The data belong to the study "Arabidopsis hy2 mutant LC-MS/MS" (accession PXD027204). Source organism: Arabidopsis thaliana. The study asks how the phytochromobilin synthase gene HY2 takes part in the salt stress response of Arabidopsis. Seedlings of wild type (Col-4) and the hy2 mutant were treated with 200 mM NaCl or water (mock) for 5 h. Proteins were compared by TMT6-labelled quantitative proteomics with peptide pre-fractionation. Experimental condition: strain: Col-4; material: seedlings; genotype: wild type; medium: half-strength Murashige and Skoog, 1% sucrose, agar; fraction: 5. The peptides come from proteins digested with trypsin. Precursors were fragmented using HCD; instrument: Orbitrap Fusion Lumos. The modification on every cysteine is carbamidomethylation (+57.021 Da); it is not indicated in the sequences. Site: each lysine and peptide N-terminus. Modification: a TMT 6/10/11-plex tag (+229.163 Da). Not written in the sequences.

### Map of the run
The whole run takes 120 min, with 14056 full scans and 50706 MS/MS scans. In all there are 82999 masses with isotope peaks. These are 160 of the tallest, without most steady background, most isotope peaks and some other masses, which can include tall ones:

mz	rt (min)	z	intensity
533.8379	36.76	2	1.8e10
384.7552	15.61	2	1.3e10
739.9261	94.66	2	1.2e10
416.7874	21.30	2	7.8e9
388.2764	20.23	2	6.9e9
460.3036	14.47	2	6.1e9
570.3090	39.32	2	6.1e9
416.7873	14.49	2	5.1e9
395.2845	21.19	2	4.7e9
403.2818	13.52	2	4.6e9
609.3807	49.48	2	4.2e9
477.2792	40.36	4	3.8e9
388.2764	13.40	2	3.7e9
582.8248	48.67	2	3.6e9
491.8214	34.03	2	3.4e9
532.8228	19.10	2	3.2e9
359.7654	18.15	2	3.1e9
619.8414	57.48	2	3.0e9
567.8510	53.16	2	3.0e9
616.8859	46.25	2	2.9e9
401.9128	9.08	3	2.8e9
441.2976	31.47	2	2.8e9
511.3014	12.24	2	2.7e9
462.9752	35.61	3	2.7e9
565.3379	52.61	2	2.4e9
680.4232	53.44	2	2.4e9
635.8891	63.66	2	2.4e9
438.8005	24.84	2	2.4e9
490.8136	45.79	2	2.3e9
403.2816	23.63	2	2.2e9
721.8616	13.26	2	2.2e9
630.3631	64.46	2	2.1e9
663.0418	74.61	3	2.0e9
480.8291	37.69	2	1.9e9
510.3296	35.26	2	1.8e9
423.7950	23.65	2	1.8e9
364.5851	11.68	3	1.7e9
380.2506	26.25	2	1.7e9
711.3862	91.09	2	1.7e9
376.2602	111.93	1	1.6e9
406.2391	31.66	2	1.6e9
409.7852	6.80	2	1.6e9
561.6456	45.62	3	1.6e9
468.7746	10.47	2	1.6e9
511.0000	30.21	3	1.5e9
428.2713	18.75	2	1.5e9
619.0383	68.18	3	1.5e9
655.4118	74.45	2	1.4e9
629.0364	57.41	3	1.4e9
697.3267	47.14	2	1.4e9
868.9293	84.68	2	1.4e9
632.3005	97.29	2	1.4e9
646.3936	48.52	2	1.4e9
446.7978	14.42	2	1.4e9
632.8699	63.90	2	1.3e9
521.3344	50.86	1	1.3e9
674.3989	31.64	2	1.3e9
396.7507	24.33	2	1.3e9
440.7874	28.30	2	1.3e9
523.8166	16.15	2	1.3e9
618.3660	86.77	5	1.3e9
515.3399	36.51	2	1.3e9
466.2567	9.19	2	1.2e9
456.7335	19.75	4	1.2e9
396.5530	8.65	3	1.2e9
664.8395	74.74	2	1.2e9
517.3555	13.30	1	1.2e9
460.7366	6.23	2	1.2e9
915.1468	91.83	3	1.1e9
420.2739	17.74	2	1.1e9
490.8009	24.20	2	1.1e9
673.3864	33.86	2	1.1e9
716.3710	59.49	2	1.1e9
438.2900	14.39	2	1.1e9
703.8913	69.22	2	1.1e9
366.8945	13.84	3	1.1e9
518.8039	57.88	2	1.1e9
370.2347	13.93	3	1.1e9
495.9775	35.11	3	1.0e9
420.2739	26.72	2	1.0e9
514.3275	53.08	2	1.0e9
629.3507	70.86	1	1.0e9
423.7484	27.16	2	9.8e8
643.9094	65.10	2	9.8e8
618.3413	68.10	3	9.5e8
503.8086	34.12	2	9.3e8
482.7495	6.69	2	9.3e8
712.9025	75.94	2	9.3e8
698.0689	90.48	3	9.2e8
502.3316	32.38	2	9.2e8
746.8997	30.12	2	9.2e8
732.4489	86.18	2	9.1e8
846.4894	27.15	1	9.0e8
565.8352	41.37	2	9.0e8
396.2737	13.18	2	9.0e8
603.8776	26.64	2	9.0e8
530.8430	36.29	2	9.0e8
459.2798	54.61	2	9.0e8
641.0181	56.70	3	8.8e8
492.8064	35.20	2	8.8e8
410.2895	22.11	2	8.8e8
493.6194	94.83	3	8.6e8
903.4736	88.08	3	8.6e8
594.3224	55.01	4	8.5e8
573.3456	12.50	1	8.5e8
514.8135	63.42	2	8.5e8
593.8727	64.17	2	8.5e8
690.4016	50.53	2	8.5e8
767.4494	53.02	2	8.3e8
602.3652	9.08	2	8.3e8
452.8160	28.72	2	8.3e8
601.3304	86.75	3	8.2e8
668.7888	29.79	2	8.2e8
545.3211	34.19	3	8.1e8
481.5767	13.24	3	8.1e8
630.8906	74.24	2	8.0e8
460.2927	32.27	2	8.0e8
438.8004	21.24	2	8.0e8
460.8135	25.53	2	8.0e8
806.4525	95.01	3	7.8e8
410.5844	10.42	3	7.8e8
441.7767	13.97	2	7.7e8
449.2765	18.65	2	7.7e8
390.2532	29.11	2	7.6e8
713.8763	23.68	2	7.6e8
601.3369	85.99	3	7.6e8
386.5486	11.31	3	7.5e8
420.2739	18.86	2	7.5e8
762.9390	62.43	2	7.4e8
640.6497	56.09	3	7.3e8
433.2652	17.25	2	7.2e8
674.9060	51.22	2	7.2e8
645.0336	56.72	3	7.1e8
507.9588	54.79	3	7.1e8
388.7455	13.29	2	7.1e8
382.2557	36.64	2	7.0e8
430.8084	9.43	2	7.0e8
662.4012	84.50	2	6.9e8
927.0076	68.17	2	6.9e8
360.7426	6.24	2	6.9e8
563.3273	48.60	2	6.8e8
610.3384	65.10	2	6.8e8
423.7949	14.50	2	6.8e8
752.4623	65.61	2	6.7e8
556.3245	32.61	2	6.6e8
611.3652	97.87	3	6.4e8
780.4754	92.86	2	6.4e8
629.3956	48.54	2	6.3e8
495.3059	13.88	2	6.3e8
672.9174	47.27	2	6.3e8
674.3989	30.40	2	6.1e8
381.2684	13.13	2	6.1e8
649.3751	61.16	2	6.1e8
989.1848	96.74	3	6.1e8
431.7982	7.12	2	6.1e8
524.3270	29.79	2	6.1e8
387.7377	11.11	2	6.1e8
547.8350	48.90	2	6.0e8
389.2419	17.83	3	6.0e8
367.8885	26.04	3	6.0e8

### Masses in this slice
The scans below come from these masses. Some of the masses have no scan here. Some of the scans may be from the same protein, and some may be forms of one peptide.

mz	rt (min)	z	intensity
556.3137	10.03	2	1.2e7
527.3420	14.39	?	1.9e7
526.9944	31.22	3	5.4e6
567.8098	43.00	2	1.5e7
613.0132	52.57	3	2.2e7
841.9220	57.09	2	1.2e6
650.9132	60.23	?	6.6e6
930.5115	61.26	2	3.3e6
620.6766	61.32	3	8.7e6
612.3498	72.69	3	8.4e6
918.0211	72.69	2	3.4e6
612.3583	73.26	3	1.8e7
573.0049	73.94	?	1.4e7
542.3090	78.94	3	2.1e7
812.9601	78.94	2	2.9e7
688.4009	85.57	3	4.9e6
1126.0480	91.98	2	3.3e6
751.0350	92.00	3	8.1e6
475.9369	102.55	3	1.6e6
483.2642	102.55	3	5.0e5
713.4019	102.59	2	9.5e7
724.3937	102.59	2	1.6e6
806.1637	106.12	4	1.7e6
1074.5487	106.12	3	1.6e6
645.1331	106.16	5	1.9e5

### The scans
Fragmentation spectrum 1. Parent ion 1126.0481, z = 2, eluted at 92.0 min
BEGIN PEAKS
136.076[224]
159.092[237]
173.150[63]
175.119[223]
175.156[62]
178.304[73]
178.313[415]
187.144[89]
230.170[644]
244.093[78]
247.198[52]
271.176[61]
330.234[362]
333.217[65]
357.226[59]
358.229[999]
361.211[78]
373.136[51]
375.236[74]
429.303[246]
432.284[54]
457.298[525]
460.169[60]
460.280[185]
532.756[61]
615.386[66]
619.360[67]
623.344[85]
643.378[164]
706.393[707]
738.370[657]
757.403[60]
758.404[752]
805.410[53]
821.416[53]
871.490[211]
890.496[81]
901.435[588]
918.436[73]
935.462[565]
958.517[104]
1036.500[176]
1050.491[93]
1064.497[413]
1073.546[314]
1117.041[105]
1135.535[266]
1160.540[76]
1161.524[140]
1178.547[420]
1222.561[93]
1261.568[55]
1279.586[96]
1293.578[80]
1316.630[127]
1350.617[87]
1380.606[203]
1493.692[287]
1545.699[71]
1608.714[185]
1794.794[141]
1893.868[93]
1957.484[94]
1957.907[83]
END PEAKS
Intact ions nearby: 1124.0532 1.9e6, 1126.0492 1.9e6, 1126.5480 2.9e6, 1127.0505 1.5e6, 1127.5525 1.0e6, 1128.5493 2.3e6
Peak labels:
175.119	y1
375.236	y3
619.360	y5
706.393	y6
821.416	y7
935.462	y8
1050.491	y9
1178.547	y10
1293.578	y11
1380.606	y12
1493.692	y13
1608.714	y14
1794.794	y15
1893.868	y16
358.229	b1
457.298	b2
643.378	b3
758.404	b4
871.490	b5
958.517	b6
1073.546	b7
1316.630	b9
1545.699	b11
271.176	y2-NH3
357.226	y3-H2O
918.436	y8-NH3
1160.540	y10-H2O
1161.524	y10-NH3
330.234	a1
429.303	a2
615.386	a3
1117.041	precursor-H2O++
244.093	internal DQ
159.092	imm. W
230.170	whole tag
Hits: {"QVWDLSDQDNDSMLSLR": "very high, 99%"}
From: Calcium-binding EF hand family protein (AN1_LOCUS2300, A0A654ECX6)

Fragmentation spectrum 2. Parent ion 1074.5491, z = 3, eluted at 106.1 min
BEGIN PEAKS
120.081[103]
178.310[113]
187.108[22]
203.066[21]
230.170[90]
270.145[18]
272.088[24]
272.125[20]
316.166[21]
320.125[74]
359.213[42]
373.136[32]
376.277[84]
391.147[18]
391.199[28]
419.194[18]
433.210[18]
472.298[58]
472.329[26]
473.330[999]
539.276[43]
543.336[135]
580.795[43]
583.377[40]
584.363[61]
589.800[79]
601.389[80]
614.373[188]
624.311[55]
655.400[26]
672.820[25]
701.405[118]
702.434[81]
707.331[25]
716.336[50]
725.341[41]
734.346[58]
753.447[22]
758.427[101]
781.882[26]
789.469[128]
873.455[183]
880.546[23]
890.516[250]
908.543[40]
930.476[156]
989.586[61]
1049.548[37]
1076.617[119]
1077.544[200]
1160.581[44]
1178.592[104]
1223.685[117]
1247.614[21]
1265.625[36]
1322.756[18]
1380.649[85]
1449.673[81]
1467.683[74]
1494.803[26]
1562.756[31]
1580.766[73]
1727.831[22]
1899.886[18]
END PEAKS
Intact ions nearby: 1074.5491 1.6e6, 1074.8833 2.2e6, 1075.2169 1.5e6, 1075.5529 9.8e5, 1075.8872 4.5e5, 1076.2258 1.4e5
Peak labels:
376.277	y1
473.330	y2
601.389	y3
702.434	y4
789.469	y5
890.516	y6
989.586	y7
1076.617	y8
1223.685	y9
1322.756	y10
1494.803	y12
359.213	b1
472.298	b2
543.336	b3
614.373	b4
701.405	b5
758.427	b6
873.455	b7
930.476	b8
1077.544	b9
1178.592	b10
1265.625	b11
1380.649	b12
1467.683	b13
1580.766	b14
1727.831	b15
1899.886	b17
583.377	y3-H2O
584.363	y3-NH3
1160.581	b10-H2O
1247.614	b11-H2O
1449.673	b13-H2O
1562.756	b14-H2O
1049.548	a9
187.108	internal SV
203.066	internal SD
272.125	internal GDV
320.125	internal N(deam)GF
391.147	internal TSDS
419.194	internal FGDV
433.210	internal LFGD
120.081	imm. F
230.170	whole tag
Hits: {"ELAASGN(deam)GFTSDSLFGDVFSVTSTQPK": "very high, 99%"}
From: Calcium-binding EF hand family protein (AN1_LOCUS2300, A0A654ECX6)

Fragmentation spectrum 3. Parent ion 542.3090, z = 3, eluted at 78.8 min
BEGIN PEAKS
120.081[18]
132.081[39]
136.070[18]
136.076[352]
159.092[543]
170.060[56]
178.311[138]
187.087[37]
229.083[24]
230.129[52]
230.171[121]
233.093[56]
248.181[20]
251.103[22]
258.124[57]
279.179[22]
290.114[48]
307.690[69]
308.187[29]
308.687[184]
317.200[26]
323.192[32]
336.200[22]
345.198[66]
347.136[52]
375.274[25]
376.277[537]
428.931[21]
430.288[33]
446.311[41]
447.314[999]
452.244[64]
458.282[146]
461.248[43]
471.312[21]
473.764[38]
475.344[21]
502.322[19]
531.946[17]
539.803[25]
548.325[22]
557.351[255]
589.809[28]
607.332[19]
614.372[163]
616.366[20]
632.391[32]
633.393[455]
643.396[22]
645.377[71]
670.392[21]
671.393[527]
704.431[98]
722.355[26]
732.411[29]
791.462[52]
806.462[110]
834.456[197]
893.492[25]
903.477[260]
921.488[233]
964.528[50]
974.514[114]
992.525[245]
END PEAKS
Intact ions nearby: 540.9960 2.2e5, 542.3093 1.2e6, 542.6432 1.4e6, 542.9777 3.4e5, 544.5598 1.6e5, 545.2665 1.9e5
Peak labels:
376.277	y1
447.314	y2
633.393	y3
317.200	y3++
704.431	y4
791.462	y5
345.198	b1
458.282	b2
557.351	b3
614.372	b4
671.393	b5
834.456	b6
921.488	b7
992.525	b8
616.366	y3-NH3
308.687	y3-NH3++
903.477	b7-H2O
974.514	b8-H2O
430.288	a2
643.396	a5
806.462	a6
893.492	a7
964.528	a8
230.129	internal AW-CO
233.093	internal YS-H2O
251.103	internal YS
258.124	internal AW
136.076	imm. Y
159.092	imm. W
230.171	whole tag
Hits: {"DIVGGYSAWAK": "very high, 99%"}
From: Thiosulfate sulfurtransferase 16, chloroplastic (STR16, Q39129)

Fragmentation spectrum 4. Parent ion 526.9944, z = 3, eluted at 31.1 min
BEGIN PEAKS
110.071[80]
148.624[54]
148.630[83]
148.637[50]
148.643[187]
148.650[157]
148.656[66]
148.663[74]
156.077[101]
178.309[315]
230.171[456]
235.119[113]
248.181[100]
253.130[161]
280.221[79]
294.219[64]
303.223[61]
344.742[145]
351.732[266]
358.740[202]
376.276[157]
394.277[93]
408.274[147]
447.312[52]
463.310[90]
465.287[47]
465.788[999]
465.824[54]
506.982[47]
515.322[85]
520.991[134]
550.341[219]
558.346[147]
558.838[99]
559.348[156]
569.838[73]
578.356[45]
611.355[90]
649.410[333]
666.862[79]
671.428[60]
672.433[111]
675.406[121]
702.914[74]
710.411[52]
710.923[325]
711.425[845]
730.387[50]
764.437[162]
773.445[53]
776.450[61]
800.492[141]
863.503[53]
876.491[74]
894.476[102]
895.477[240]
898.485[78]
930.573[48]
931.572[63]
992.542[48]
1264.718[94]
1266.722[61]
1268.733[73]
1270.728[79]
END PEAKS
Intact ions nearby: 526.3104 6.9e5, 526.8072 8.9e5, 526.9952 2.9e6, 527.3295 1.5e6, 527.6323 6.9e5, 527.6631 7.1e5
Peak labels:
376.276	y1
463.310	y2
550.341	y3
649.410	y4
764.437	y5
863.503	y6
992.542	y7
294.219	b1++
358.740	b2++
408.274	b3++
930.573	b4
465.788	b4++
515.322	b5++
558.838	b6++
520.991	precursor-H2O+++
230.171	whole tag
Hits: {"KEVDVSSK": "very high, 99%"}
From: Calcium-binding EF hand family protein (AN1_LOCUS2300, A0A654ECX6)

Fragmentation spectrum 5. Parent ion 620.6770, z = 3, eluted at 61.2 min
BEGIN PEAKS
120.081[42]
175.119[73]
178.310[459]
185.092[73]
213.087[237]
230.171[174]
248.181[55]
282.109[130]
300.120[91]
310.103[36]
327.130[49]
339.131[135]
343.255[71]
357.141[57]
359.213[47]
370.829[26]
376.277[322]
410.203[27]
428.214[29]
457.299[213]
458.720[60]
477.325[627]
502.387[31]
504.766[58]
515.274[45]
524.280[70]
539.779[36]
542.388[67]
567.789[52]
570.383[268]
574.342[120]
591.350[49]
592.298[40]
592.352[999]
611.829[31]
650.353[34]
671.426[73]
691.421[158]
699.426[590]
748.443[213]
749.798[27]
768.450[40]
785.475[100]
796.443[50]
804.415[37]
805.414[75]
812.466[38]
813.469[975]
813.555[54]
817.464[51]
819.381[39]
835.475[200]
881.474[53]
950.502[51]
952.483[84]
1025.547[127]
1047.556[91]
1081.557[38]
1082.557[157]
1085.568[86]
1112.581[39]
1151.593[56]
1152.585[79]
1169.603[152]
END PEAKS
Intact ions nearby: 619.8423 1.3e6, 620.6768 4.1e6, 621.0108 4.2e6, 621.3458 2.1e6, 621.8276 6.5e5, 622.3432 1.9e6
Peak labels:
376.277	y1
477.325	y2
592.352	y3
691.421	y4
748.443	y5
835.475	y6
950.502	y7
1047.556	y8
524.280	y8++
343.255	b1
457.299	b2
570.383	b3
699.426	b4
813.469	b5
1025.547	b7
1112.581	b8
1169.603	b9
574.342	y3-H2O
817.464	y6-H2O
515.274	y8-H2O++
796.443	b5-NH3
1151.593	b9-H2O
1152.585	b9-NH3
542.388	a3
785.475	a5
185.092	internal PD-CO
213.087	internal PD
282.109	internal PDS-H2O
300.120	internal PDS
327.130	internal NPD
357.141	internal PDSG
230.171	whole tag
Hits: {"INLENPDSGVDTK": "very high, 99%"}
From: 3-oxoacyl-[acyl-carrier-protein] synthase II, chloroplastic (KAS2, Q9C9P4)

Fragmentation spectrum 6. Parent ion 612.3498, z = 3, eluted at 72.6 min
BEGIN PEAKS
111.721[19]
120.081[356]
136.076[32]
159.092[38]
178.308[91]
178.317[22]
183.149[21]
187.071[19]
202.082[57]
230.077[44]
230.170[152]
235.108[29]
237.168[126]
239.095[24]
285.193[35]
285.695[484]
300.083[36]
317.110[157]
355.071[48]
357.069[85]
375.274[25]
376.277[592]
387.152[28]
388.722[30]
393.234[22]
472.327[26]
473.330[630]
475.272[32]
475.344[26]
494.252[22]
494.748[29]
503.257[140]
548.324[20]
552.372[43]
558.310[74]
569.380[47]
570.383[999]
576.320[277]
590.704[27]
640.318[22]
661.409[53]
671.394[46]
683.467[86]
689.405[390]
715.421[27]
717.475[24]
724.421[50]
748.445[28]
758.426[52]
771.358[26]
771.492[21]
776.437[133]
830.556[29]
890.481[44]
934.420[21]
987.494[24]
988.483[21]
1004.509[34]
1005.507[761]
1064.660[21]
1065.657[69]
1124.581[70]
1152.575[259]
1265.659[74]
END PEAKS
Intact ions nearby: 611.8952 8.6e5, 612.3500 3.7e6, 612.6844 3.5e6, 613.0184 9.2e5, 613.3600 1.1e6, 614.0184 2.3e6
Peak labels:
376.277	y1
473.330	y2
237.168	y2++
570.383	y3
285.695	y3++
683.467	y4
475.272	b3
576.320	b4
689.405	b5
776.437	b6
890.481	b7
1005.507	b8
1152.575	b9
1265.659	b10
552.372	y3-H2O
558.310	b4-H2O
671.394	b5-H2O
758.426	b6-H2O
987.494	b8-H2O
988.483	b8-NH3
548.324	a4
661.409	a5
748.445	a6
1124.581	a9
202.082	internal SN
230.077	internal ND
317.110	internal SND
120.081	imm. F
230.170	whole tag
Hits: {"TGSTISNDFLPPK": "very high, 99%"}
From: Calcium-binding EF hand family protein (AN1_LOCUS2300, A0A654ECX6)

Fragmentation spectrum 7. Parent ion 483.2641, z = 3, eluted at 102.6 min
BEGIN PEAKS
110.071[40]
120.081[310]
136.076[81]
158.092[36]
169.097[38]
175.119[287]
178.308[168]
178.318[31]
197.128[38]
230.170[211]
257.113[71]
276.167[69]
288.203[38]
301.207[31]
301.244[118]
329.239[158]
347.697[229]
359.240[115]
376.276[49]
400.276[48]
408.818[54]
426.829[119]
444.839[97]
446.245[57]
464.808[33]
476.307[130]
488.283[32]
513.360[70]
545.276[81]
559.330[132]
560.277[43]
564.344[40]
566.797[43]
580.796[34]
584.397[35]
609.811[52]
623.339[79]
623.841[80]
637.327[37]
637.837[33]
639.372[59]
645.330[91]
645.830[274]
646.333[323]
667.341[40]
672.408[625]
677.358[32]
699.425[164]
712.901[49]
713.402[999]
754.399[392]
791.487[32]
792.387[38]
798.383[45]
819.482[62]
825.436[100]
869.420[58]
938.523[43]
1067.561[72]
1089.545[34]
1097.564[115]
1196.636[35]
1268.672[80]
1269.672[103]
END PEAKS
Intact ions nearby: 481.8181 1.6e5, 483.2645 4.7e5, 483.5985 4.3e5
Peak labels:
175.119	y1
288.203	y2
359.240	y3
347.697	y6++
560.277	y9++
329.239	b1
476.307	b2
639.372	b3
754.399	b4
825.436	b5
938.523	b6
1089.545	b7
158.092	y1-NH3
677.358	y6-NH3
792.387	y7-NH3
301.244	a1
120.081	imm. F
136.076	imm. Y
230.170	whole tag
Hits: {"VFYDAIEALR with a sodium ion in place of a proton (+21.982 Da); the site is not settled": "high, 90%"}
From: 3-oxoacyl-[acyl-carrier-protein] synthase II, chloroplastic (KAS2, Q9C9P4)

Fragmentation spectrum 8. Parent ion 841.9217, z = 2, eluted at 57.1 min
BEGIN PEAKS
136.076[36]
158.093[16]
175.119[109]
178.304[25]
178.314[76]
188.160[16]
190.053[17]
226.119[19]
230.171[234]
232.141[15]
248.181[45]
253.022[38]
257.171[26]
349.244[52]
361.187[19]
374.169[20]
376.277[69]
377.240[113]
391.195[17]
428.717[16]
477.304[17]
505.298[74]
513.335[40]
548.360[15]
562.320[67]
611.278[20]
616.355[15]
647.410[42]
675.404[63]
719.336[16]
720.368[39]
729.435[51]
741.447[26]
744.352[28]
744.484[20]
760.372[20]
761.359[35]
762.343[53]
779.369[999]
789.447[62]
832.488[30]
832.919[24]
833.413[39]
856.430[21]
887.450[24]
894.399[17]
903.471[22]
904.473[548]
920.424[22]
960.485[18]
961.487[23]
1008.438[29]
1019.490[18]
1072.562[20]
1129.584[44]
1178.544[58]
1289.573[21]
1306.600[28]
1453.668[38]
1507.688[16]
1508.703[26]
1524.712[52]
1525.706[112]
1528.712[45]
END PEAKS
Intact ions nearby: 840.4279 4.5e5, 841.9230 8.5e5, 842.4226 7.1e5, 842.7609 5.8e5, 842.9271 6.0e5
Peak labels:
175.119	y1
391.195	y3
611.278	y5
779.369	y7
894.399	y8
1008.438	y9
1178.544	y11
1306.600	y12
377.240	b1
505.298	b2
562.320	b3
675.404	b4
789.447	b5
904.473	b6
1072.562	b8
1129.584	b9
158.093	y1-NH3
374.169	y3-NH3
761.359	y7-H2O
762.343	y7-NH3
1289.573	y12-NH3
887.450	b6-NH3
349.244	a1
477.304	a2
647.410	a4
832.919	precursor-H2O++
833.413	precursor-NH3++
226.119	internal PAG
136.076	imm. Y
230.171	whole tag
Hits: {"FQGINDPAGYSER": "very high, 99%"}
From: NAD(P)-binding Rossmann-fold superfamily protein (At2g37540, A0A178VUD5)

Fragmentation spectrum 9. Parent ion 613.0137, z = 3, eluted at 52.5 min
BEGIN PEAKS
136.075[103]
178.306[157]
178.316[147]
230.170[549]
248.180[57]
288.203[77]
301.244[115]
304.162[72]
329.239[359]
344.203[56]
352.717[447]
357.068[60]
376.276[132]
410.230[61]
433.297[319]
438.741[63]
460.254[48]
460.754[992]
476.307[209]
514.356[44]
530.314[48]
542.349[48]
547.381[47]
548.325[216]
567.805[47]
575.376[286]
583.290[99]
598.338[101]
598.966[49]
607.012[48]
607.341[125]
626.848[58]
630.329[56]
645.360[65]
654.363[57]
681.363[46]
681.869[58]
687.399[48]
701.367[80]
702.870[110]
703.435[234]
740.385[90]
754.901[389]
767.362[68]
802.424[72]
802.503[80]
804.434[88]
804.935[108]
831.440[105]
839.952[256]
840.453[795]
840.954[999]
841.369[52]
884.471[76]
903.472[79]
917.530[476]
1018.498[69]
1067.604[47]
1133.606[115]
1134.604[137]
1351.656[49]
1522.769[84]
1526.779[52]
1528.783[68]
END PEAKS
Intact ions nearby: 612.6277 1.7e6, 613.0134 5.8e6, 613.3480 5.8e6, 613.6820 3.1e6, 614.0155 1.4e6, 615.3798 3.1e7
Peak labels:
376.276	y1
433.297	y2
548.325	y3
352.717	y4++
410.230	y5++
460.754	y6++
1134.604	y8
567.805	y8++
681.363	y10++
754.901	y11++
329.239	b1
476.307	b2
575.376	b3
703.435	b4
802.503	b5
917.530	b6
1133.606	b8
645.360	b9++
702.870	b10++
530.314	y3-H2O
687.399	y4-NH3
344.203	y4-NH3++
802.424	y5-NH3
903.472	y6-NH3
1018.498	y7-NH3
301.244	a1
547.381	a3
607.012	precursor-H2O+++
607.341	precursor-NH3+++
230.170	whole tag
681.869	y10++ 13C
Hits: {"VFVQVDTDRDGK": "very high, 99%"}
From: Calcium-binding EF hand family protein (AN1_LOCUS2300, A0A654ECX6)

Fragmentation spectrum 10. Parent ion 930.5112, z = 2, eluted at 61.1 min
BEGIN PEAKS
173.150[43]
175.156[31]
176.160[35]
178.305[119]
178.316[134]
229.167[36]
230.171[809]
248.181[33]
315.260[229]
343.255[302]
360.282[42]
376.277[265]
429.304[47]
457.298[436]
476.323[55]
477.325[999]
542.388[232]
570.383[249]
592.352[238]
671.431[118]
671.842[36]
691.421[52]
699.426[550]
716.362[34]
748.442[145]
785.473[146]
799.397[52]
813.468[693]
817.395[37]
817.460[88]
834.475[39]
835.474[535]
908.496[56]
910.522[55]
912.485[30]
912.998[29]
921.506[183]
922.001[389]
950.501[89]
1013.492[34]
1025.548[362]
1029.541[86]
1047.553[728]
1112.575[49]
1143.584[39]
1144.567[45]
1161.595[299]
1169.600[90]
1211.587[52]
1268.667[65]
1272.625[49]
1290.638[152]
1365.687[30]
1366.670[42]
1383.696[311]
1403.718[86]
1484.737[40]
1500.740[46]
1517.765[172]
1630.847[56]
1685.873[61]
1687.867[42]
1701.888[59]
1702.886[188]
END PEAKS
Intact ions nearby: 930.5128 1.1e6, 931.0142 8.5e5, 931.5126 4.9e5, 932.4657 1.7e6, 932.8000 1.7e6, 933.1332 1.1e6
Same neutral mass as scan 5, at another charge and at about the same time. Shared peaks include scan 5's y1, y2, y3, y4, y5, y6, y7 and y8.
Peak labels:
376.277	y1
477.325	y2
592.352	y3
691.421	y4
748.442	y5
835.474	y6
950.501	y7
1047.553	y8
1161.595	y9
1290.638	y10
1403.718	y11
1517.765	y12
343.255	b1
457.298	b2
570.383	b3
699.426	b4
813.468	b5
910.522	b6
1025.548	b7
1112.575	b8
1169.600	b9
1268.667	b10
1383.696	b11
1484.737	b12
817.460	y6-H2O
1029.541	y8-H2O
1143.584	y9-H2O
1144.567	y9-NH3
1272.625	y10-H2O
1500.740	y12-NH3
1365.687	b11-H2O
1366.670	b11-NH3
315.260	a1
429.304	a2
542.388	a3
671.431	a4
785.473	a5
921.506	precursor-H2O++
922.001	precursor-NH3++
230.171	whole tag
Hits: {"INLENPDSGVDTK": "very high, 99%"}
From: 3-oxoacyl-[acyl-carrier-protein] synthase II, chloroplastic (KAS2, Q9C9P4)

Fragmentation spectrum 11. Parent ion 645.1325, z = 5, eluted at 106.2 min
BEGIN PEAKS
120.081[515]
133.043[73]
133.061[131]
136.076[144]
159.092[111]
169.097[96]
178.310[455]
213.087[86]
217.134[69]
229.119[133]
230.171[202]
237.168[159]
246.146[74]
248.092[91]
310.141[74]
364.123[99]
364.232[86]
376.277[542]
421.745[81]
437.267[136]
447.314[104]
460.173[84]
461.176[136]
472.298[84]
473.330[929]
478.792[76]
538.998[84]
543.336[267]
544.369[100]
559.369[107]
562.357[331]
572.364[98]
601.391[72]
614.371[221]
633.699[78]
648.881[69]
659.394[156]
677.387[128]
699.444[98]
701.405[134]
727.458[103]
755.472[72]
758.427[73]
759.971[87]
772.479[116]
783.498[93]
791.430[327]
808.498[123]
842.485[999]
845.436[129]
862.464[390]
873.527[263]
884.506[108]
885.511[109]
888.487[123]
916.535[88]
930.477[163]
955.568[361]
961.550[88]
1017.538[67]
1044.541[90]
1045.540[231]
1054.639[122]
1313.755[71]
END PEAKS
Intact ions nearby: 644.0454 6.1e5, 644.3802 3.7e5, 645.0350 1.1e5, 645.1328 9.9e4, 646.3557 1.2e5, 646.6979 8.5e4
Same neutral mass as scan 2, at another charge and at about the same time. Shared peaks include that scan's b3, b4, b5, b6, b8, y1, y2 and y3.
Peak labels:
376.277	y1
473.330	y2
237.168	y2++
601.391	y3
472.298	b2
543.336	b3
614.371	b4
701.405	b5
758.427	b6
930.477	b8
120.081	imm. F
230.171	whole tag
Hits: {"ELAASGN(deam)GFTSDSLFGDVFSVTSTQPK": "high, 90%"}
From: Calcium-binding EF hand family protein (AN1_LOCUS2300, A0A654ECX6)

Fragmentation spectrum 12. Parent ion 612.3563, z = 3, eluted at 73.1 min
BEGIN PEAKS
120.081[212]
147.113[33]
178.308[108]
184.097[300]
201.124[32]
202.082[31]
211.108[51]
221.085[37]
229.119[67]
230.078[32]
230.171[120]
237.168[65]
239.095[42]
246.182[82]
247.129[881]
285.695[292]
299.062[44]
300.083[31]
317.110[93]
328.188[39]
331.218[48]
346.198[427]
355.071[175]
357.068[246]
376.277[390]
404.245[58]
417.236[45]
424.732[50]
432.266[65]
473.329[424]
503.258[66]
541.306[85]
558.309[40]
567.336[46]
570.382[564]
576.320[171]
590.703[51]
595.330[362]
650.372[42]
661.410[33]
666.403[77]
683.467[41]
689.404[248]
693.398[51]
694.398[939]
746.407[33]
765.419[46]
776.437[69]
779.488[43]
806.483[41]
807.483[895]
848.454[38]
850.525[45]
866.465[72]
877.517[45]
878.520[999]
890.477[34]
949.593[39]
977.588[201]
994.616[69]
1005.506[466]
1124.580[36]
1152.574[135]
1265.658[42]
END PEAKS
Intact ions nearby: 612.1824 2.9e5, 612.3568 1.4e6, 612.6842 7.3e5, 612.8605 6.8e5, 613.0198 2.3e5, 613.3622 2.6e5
The same precursor as scan 6. Shared peaks include that scan's b9, b10, y1, y2, y2++, y3, y3++ and y4.
Peak labels:
376.277	y1
473.329	y2
237.168	y2++
570.382	y3
285.695	y3++
683.467	y4
331.218	b1
576.320	b4
689.404	b5
776.437	b6
890.477	b7
1005.506	b8
1152.574	b9
1265.658	b10
558.309	b4-H2O
661.410	a5
1124.580	a9
317.110	internal SND
120.081	imm. F
230.171	whole tag
Hits: {"TGSTISNDFLPPK": "high, 90%"}
From: Calcium-binding EF hand family protein (AN1_LOCUS2300, A0A654ECX6)

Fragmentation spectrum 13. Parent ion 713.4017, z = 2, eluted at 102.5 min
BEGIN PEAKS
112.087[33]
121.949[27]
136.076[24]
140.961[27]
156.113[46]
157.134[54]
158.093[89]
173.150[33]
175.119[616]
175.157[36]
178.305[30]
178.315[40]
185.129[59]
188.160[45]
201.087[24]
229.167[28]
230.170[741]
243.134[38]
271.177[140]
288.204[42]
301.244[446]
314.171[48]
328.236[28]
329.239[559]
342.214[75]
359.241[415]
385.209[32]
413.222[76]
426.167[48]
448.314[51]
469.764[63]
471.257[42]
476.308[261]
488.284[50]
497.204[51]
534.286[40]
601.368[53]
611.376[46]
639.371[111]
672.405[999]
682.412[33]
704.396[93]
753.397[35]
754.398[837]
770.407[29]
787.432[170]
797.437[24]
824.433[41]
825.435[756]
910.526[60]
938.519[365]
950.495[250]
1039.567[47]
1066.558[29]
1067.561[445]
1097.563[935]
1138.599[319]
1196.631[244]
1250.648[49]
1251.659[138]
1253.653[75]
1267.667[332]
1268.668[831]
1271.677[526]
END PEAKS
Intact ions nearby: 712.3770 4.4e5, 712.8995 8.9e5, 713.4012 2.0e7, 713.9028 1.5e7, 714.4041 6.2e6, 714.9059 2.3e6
Compared with scan 7, this peptide measures about 21.98 Da lighter. Shared peaks include scan 7's b2, b3, b4, b5, b6, y1, y2 and y3. Moved by the same mass: that scan's b7 to 1067.561.
Peak labels:
175.119	y1
288.204	y2
359.241	y3
488.284	y4
601.368	y5
672.405	y6
787.432	y7
950.495	y8
1097.563	y9
329.239	b1
476.308	b2
639.371	b3
754.398	b4
825.435	b5
938.519	b6
1067.561	b7
1138.599	b8
158.093	y1-NH3
271.177	y2-NH3
342.214	y3-NH3
471.257	y4-NH3
770.407	y7-NH3
301.244	a1
448.314	a2
611.376	a3
797.437	a5
910.526	a6
1039.567	a7
704.396	precursor-H2O++
157.134	internal AI-CO
185.129	internal AI
201.087	internal EA
243.134	internal IE
314.171	internal AIE
385.209	internal AIEA
426.167	internal FYD
497.204	internal FYDA
112.087	imm. R-NH3
136.076	imm. Y
230.170	whole tag
Hits: {"VFYDAIEALR": "very high, 99%"}
From: 3-oxoacyl-[acyl-carrier-protein] synthase II, chloroplastic (KAS2, Q9C9P4)

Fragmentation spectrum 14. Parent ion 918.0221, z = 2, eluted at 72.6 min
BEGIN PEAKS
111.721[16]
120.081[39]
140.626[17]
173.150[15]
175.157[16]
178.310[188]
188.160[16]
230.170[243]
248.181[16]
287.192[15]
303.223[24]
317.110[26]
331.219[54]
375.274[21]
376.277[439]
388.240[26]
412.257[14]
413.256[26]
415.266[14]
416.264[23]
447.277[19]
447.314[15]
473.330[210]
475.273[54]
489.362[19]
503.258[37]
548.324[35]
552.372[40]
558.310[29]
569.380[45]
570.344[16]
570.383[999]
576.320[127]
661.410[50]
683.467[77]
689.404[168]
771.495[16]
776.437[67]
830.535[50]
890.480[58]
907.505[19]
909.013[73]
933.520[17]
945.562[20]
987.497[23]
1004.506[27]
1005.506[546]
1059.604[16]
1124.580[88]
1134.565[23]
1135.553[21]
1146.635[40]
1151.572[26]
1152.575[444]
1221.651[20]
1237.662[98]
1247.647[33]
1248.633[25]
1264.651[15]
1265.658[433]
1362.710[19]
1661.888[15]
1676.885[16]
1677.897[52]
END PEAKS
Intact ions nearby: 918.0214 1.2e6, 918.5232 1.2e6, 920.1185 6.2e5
The same neutral mass as scan 6, in a different charge state and at about the same time. The peaks in common include that scan's b7, b8, b9, b10, y1, y2, y3 and y4.
Peak labels:
376.277	y1
473.330	y2
570.383	y3
683.467	y4
830.535	y5
945.562	y6
1059.604	y7
1146.635	y8
331.219	b1
388.240	b2
475.273	b3
576.320	b4
689.404	b5
776.437	b6
890.480	b7
1005.506	b8
1152.575	b9
1265.658	b10
1362.710	b11
552.372	y3-H2O
558.310	b4-H2O
987.497	b8-H2O
1134.565	b9-H2O
1135.553	b9-NH3
1247.647	b10-H2O
1248.633	b10-NH3
303.223	a1
447.277	a3
548.324	a4
661.410	a5
1124.580	a9
1237.662	a10
909.013	precursor-H2O++
317.110	internal SND
120.081	imm. F
230.170	whole tag
Hits: {"TGSTISNDFLPPK": "very high, 99%"}
From: Calcium-binding EF hand family protein (AN1_LOCUS2300, A0A654ECX6)

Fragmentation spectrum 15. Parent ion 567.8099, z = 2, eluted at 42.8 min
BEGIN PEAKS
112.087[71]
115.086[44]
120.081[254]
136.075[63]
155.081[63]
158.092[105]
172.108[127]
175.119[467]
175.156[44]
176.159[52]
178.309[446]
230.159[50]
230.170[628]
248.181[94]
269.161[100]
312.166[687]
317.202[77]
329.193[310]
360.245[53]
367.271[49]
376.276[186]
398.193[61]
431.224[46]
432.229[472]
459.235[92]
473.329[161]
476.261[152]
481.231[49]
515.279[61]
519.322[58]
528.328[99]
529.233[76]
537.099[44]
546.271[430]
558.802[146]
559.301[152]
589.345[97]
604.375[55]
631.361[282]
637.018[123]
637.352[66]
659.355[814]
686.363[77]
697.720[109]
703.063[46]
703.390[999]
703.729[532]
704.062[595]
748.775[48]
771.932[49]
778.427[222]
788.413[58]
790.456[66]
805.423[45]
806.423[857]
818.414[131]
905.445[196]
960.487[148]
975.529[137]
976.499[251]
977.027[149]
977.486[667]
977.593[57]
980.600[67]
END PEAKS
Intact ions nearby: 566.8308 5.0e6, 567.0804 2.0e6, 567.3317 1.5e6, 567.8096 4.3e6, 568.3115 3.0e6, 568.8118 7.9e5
Peak labels:
175.119	y1
329.193	y3
476.261	y4
589.345	y5
703.390	y6
818.414	y7
317.202	b1
432.229	b2
546.271	b3
659.355	b4
806.423	b5
158.092	y1-NH3
312.166	y3-NH3
459.235	y4-NH3
686.363	y6-NH3
788.413	b5-H2O
631.361	a4
778.427	a5
558.802	precursor-H2O++
155.081	internal PG
112.087	imm. R-NH3
120.081	imm. F
230.170	whole tag
559.301	precursor-H2O++ 13C
Hits: {"SDNLFPGR": "very high, 99%"}
From: Calcium-binding EF hand family protein (AN1_LOCUS2300, A0A654ECX6)

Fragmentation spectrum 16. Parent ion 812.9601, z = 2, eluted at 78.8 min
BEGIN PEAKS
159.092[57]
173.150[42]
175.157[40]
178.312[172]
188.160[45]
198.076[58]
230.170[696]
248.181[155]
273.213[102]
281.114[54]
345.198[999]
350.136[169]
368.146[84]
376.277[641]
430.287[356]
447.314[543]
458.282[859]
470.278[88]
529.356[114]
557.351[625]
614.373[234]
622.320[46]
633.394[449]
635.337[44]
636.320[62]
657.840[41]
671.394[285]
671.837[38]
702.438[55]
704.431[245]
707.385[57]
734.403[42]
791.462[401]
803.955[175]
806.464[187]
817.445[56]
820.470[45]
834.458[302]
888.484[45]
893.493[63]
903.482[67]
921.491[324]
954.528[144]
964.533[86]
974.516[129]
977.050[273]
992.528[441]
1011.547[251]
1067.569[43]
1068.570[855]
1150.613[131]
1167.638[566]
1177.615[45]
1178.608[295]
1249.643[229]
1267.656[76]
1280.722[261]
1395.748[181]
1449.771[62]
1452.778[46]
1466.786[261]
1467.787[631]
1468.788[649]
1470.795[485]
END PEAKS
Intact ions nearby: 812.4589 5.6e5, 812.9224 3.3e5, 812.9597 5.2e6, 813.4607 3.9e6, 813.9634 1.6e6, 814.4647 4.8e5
The same neutral mass as scan 3, in a different charge state and at about the same time. Recurring here: that scan's b6, b7, b8, y1, y2, y3, y4 and y5.
Peak labels:
376.277	y1
447.314	y2
633.394	y3
704.431	y4
791.462	y5
954.528	y6
1011.547	y7
1068.570	y8
1167.638	y9
1280.722	y10
345.198	b1
458.282	b2
557.351	b3
614.373	b4
671.394	b5
834.458	b6
921.491	b7
992.528	b8
1178.608	b9
1249.643	b10
1150.613	y9-NH3
903.482	b7-H2O
974.516	b8-H2O
430.287	a2
529.356	a3
806.464	a6
893.493	a7
964.533	a8
803.955	precursor-H2O++
159.092	imm. W
230.170	whole tag
Hits: {"DIVGGYSAWAK": "very high, 99%"}
From: Thiosulfate sulfurtransferase 16, chloroplastic (STR16, Q39129)

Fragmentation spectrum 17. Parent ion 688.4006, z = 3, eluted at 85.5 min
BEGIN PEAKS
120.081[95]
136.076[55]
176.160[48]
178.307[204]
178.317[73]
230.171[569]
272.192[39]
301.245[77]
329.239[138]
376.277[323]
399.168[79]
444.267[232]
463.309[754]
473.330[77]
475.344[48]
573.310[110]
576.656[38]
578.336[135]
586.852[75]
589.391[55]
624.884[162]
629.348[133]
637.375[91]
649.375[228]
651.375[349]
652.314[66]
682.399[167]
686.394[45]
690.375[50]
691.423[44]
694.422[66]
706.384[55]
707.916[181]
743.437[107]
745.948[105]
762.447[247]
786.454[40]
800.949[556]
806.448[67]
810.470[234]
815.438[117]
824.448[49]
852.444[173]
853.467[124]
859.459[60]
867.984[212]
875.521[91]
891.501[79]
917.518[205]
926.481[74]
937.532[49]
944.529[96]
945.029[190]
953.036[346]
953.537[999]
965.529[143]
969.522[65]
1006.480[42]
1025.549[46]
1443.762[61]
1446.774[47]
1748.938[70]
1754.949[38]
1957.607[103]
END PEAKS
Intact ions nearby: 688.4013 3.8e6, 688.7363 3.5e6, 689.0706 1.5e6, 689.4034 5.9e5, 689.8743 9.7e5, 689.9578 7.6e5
Peak labels:
376.277	y1
463.309	y2
578.336	y3
649.375	y4
891.501	y6
624.884	y7++
745.948	y9++
810.470	y10++
867.984	y11++
329.239	b1
444.267	b2
573.310	b3
686.394	b4
815.438	b5
586.852	b6++
651.375	b7++
707.916	b8++
743.437	b9++
800.949	b10++
301.245	a1
682.399	precursor-H2O+++
230.171	whole tag
Hits: {"VDELEKEIADSK": "very high, 99%"}
From: Calcium-binding EF hand family protein (AN1_LOCUS2300, A0A654ECX6)

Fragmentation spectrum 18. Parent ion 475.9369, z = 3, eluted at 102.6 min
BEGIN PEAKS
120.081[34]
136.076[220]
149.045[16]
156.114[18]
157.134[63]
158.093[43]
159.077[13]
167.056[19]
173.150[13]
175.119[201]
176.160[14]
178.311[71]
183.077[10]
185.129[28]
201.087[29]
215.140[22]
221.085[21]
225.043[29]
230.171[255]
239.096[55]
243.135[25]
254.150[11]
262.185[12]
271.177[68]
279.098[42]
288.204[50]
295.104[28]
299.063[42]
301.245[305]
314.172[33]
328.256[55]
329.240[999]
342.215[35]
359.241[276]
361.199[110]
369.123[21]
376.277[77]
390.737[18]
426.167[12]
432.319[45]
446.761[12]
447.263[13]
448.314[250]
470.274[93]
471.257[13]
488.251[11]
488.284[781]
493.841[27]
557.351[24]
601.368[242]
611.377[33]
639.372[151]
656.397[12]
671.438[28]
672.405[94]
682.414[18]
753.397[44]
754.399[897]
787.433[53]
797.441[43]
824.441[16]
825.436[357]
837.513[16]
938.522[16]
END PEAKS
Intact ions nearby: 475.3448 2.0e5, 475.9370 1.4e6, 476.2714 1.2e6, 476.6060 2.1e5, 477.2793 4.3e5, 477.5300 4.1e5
The same neutral mass as scan 13, at another charge and at about the same time. Recurring here: scan 13's b6, y1, y2, y3, y4, y5, y6 and y7.
Peak labels:
175.119	y1
288.204	y2
359.241	y3
488.284	y4
601.368	y5
672.405	y6
787.433	y7
329.240	b1
639.372	b3
754.399	b4
825.436	b5
938.522	b6
158.093	y1-NH3
271.177	y2-NH3
342.215	y3-NH3
470.274	y4-H2O
471.257	y4-NH3
301.245	a1
448.314	a2
611.377	a3
797.441	a5
157.134	internal AI-CO
183.077	internal EA-H2O
185.129	internal AI
201.087	internal EA
215.140	internal IE-CO
243.135	internal IE
279.098	internal YD
314.172	internal AIE
426.167	internal FYD
120.081	imm. F
136.076	imm. Y
230.171	whole tag
Hits: {"VFYDAIEALR": "very high, 99%"}
From: 3-oxoacyl-[acyl-carrier-protein] synthase II, chloroplastic (KAS2, Q9C9P4)

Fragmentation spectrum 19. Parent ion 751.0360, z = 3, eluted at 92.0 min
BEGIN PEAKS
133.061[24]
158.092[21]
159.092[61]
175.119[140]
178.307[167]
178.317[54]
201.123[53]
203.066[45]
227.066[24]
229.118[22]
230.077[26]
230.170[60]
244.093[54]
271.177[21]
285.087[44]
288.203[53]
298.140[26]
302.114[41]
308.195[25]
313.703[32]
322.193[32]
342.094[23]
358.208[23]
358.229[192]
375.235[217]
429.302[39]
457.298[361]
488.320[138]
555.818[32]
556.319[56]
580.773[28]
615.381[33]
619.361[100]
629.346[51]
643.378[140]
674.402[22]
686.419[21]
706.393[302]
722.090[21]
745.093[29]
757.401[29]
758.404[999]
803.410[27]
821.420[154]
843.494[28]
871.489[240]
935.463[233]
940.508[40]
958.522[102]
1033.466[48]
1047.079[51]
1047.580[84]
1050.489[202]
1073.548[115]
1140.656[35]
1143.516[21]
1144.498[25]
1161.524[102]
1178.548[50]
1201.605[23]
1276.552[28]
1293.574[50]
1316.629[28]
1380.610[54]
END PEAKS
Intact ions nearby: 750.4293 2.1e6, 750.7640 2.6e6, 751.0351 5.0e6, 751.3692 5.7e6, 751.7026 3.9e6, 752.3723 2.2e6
Same neutral mass as scan 1, at another charge and at about the same time. Recurring here: that scan's y5, y6, y7, y8, y9, y10, y11 and y12.
Peak labels:
175.119	y1
288.203	y2
375.235	y3
488.320	y4
619.361	y5
706.393	y6
821.420	y7
935.463	y8
1050.489	y9
1178.548	y10
1293.574	y11
1380.610	y12
358.229	b1
457.298	b2
643.378	b3
758.404	b4
871.489	b5
958.522	b6
1073.548	b7
1201.605	b8
1316.629	b9
158.092	y1-NH3
271.177	y2-NH3
358.208	y3-NH3
803.410	y7-H2O
1033.466	y9-NH3
1161.524	y10-NH3
580.773	y10-H2O++
1276.552	y11-NH3
940.508	b6-H2O
429.302	a2
615.381	a3
843.494	a5
201.123	internal LS
203.066	internal SD
229.118	internal DL
230.077	internal DN
244.093	internal DQ
302.114	internal WD
159.092	imm. W
230.170	whole tag
Hits: {"QVWDLSDQDNDSMLSLR": "very high, 99%"}
From: Calcium-binding EF hand family protein (AN1_LOCUS2300, A0A654ECX6)

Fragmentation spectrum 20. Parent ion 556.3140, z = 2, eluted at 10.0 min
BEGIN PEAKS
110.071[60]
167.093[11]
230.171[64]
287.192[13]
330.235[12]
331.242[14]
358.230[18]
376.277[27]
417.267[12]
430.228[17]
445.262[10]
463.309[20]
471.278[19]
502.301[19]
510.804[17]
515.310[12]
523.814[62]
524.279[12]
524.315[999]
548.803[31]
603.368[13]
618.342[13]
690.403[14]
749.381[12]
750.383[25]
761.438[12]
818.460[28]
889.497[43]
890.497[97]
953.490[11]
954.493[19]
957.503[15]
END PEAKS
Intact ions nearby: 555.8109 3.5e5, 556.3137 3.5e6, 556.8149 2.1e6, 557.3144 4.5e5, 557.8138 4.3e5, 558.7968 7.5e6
Peak labels:
376.277	y1
463.309	y2
287.192	b1
358.230	b2
445.262	b3
603.368	y4-CH4SO
690.403	y5-CH4SO
761.438	y6-CH4SO
330.235	a2
417.267	a3
524.315	precursor-CH4SO++
230.171	whole tag
Hits: {"GASGM(ox)SK": "high, 90%"}
From: Thiosulfate sulfurtransferase 16, chloroplastic (STR16, Q39129)

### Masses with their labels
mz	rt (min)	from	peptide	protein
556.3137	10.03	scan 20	GASGM(ox)SK	STR16
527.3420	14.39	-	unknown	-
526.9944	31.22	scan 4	KEVDVSSK	Calcium-binding EF hand family protein (A0A654ECX6)
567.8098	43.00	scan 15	SDNLFPGR	Calcium-binding EF hand family protein (A0A654ECX6)
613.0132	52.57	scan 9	VFVQVDTDRDGK	Calcium-binding EF hand family protein (A0A654ECX6)
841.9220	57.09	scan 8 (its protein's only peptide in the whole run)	FQGINDPAGYSER	NAD(P)-binding Rossmann-fold superfamily protein (A0A178VUD5) (rests on one peptide)
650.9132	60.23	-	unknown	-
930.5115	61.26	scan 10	INLENPDSGVDTK	KAS2
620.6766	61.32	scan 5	INLENPDSGVDTK	KAS2
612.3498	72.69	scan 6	TGSTISNDFLPPK	Calcium-binding EF hand family protein (A0A654ECX6)
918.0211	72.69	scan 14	TGSTISNDFLPPK	Calcium-binding EF hand family protein (A0A654ECX6)
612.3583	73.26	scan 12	TGSTISNDFLPPK	Calcium-binding EF hand family protein (A0A654ECX6)
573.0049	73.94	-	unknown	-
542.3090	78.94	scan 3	DIVGGYSAWAK	STR16
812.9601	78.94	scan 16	DIVGGYSAWAK	STR16
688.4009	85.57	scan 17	VDELEKEIADSK	Calcium-binding EF hand family protein (A0A654ECX6)
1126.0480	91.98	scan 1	QVWDLSDQDNDSMLSLR	Calcium-binding EF hand family protein (A0A654ECX6)
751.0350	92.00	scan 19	QVWDLSDQDNDSMLSLR	Calcium-binding EF hand family protein (A0A654ECX6)
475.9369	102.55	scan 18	VFYDAIEALR	KAS2
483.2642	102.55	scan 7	VFYDAIEALR with a sodium ion in place of a proton (+21.982 Da); the site is not settled	KAS2
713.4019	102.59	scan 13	VFYDAIEALR	KAS2
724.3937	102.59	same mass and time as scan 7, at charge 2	VFYDAIEALR and a sodium ion in place of a proton (+21.982 Da), position not fixed by the fragments	KAS2
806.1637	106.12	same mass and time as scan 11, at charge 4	ELAASGN(deam)GFTSDSLFGDVFSVTSTQPK	Calcium-binding EF hand family protein (A0A654ECX6)
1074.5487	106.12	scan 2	ELAASGN(deam)GFTSDSLFGDVFSVTSTQPK	Calcium-binding EF hand family protein (A0A654ECX6)
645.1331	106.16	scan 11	ELAASGN(deam)GFTSDSLFGDVFSVTSTQPK	Calcium-binding EF hand family protein (A0A654ECX6)

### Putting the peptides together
- Scans 1, 2, 4, 6, 9, 11, 12, 14, 15, 17 and 19: 7 peptides of Calcium-binding EF hand family protein (AN1_LOCUS2300, A0A654ECX6). These scans cover residues 284-310, 431-442, 464-480, 638-649, 832-839, 969-981 and 1100-1107 of its 1248 residues.
- Scans 3, 16 and 20: 2 peptides of Thiosulfate sulfurtransferase 16, chloroplastic (STR16, Q39129). These scans cover residues 52-58 and 103-113 of its 120 residues.
- Scans 5, 7, 10, 13 and 18: 2 peptides of 3-oxoacyl-[acyl-carrier-protein] synthase II, chloroplastic (KAS2, Q9C9P4). These scans cover residues 243-252 and 494-506 of its 541 residues.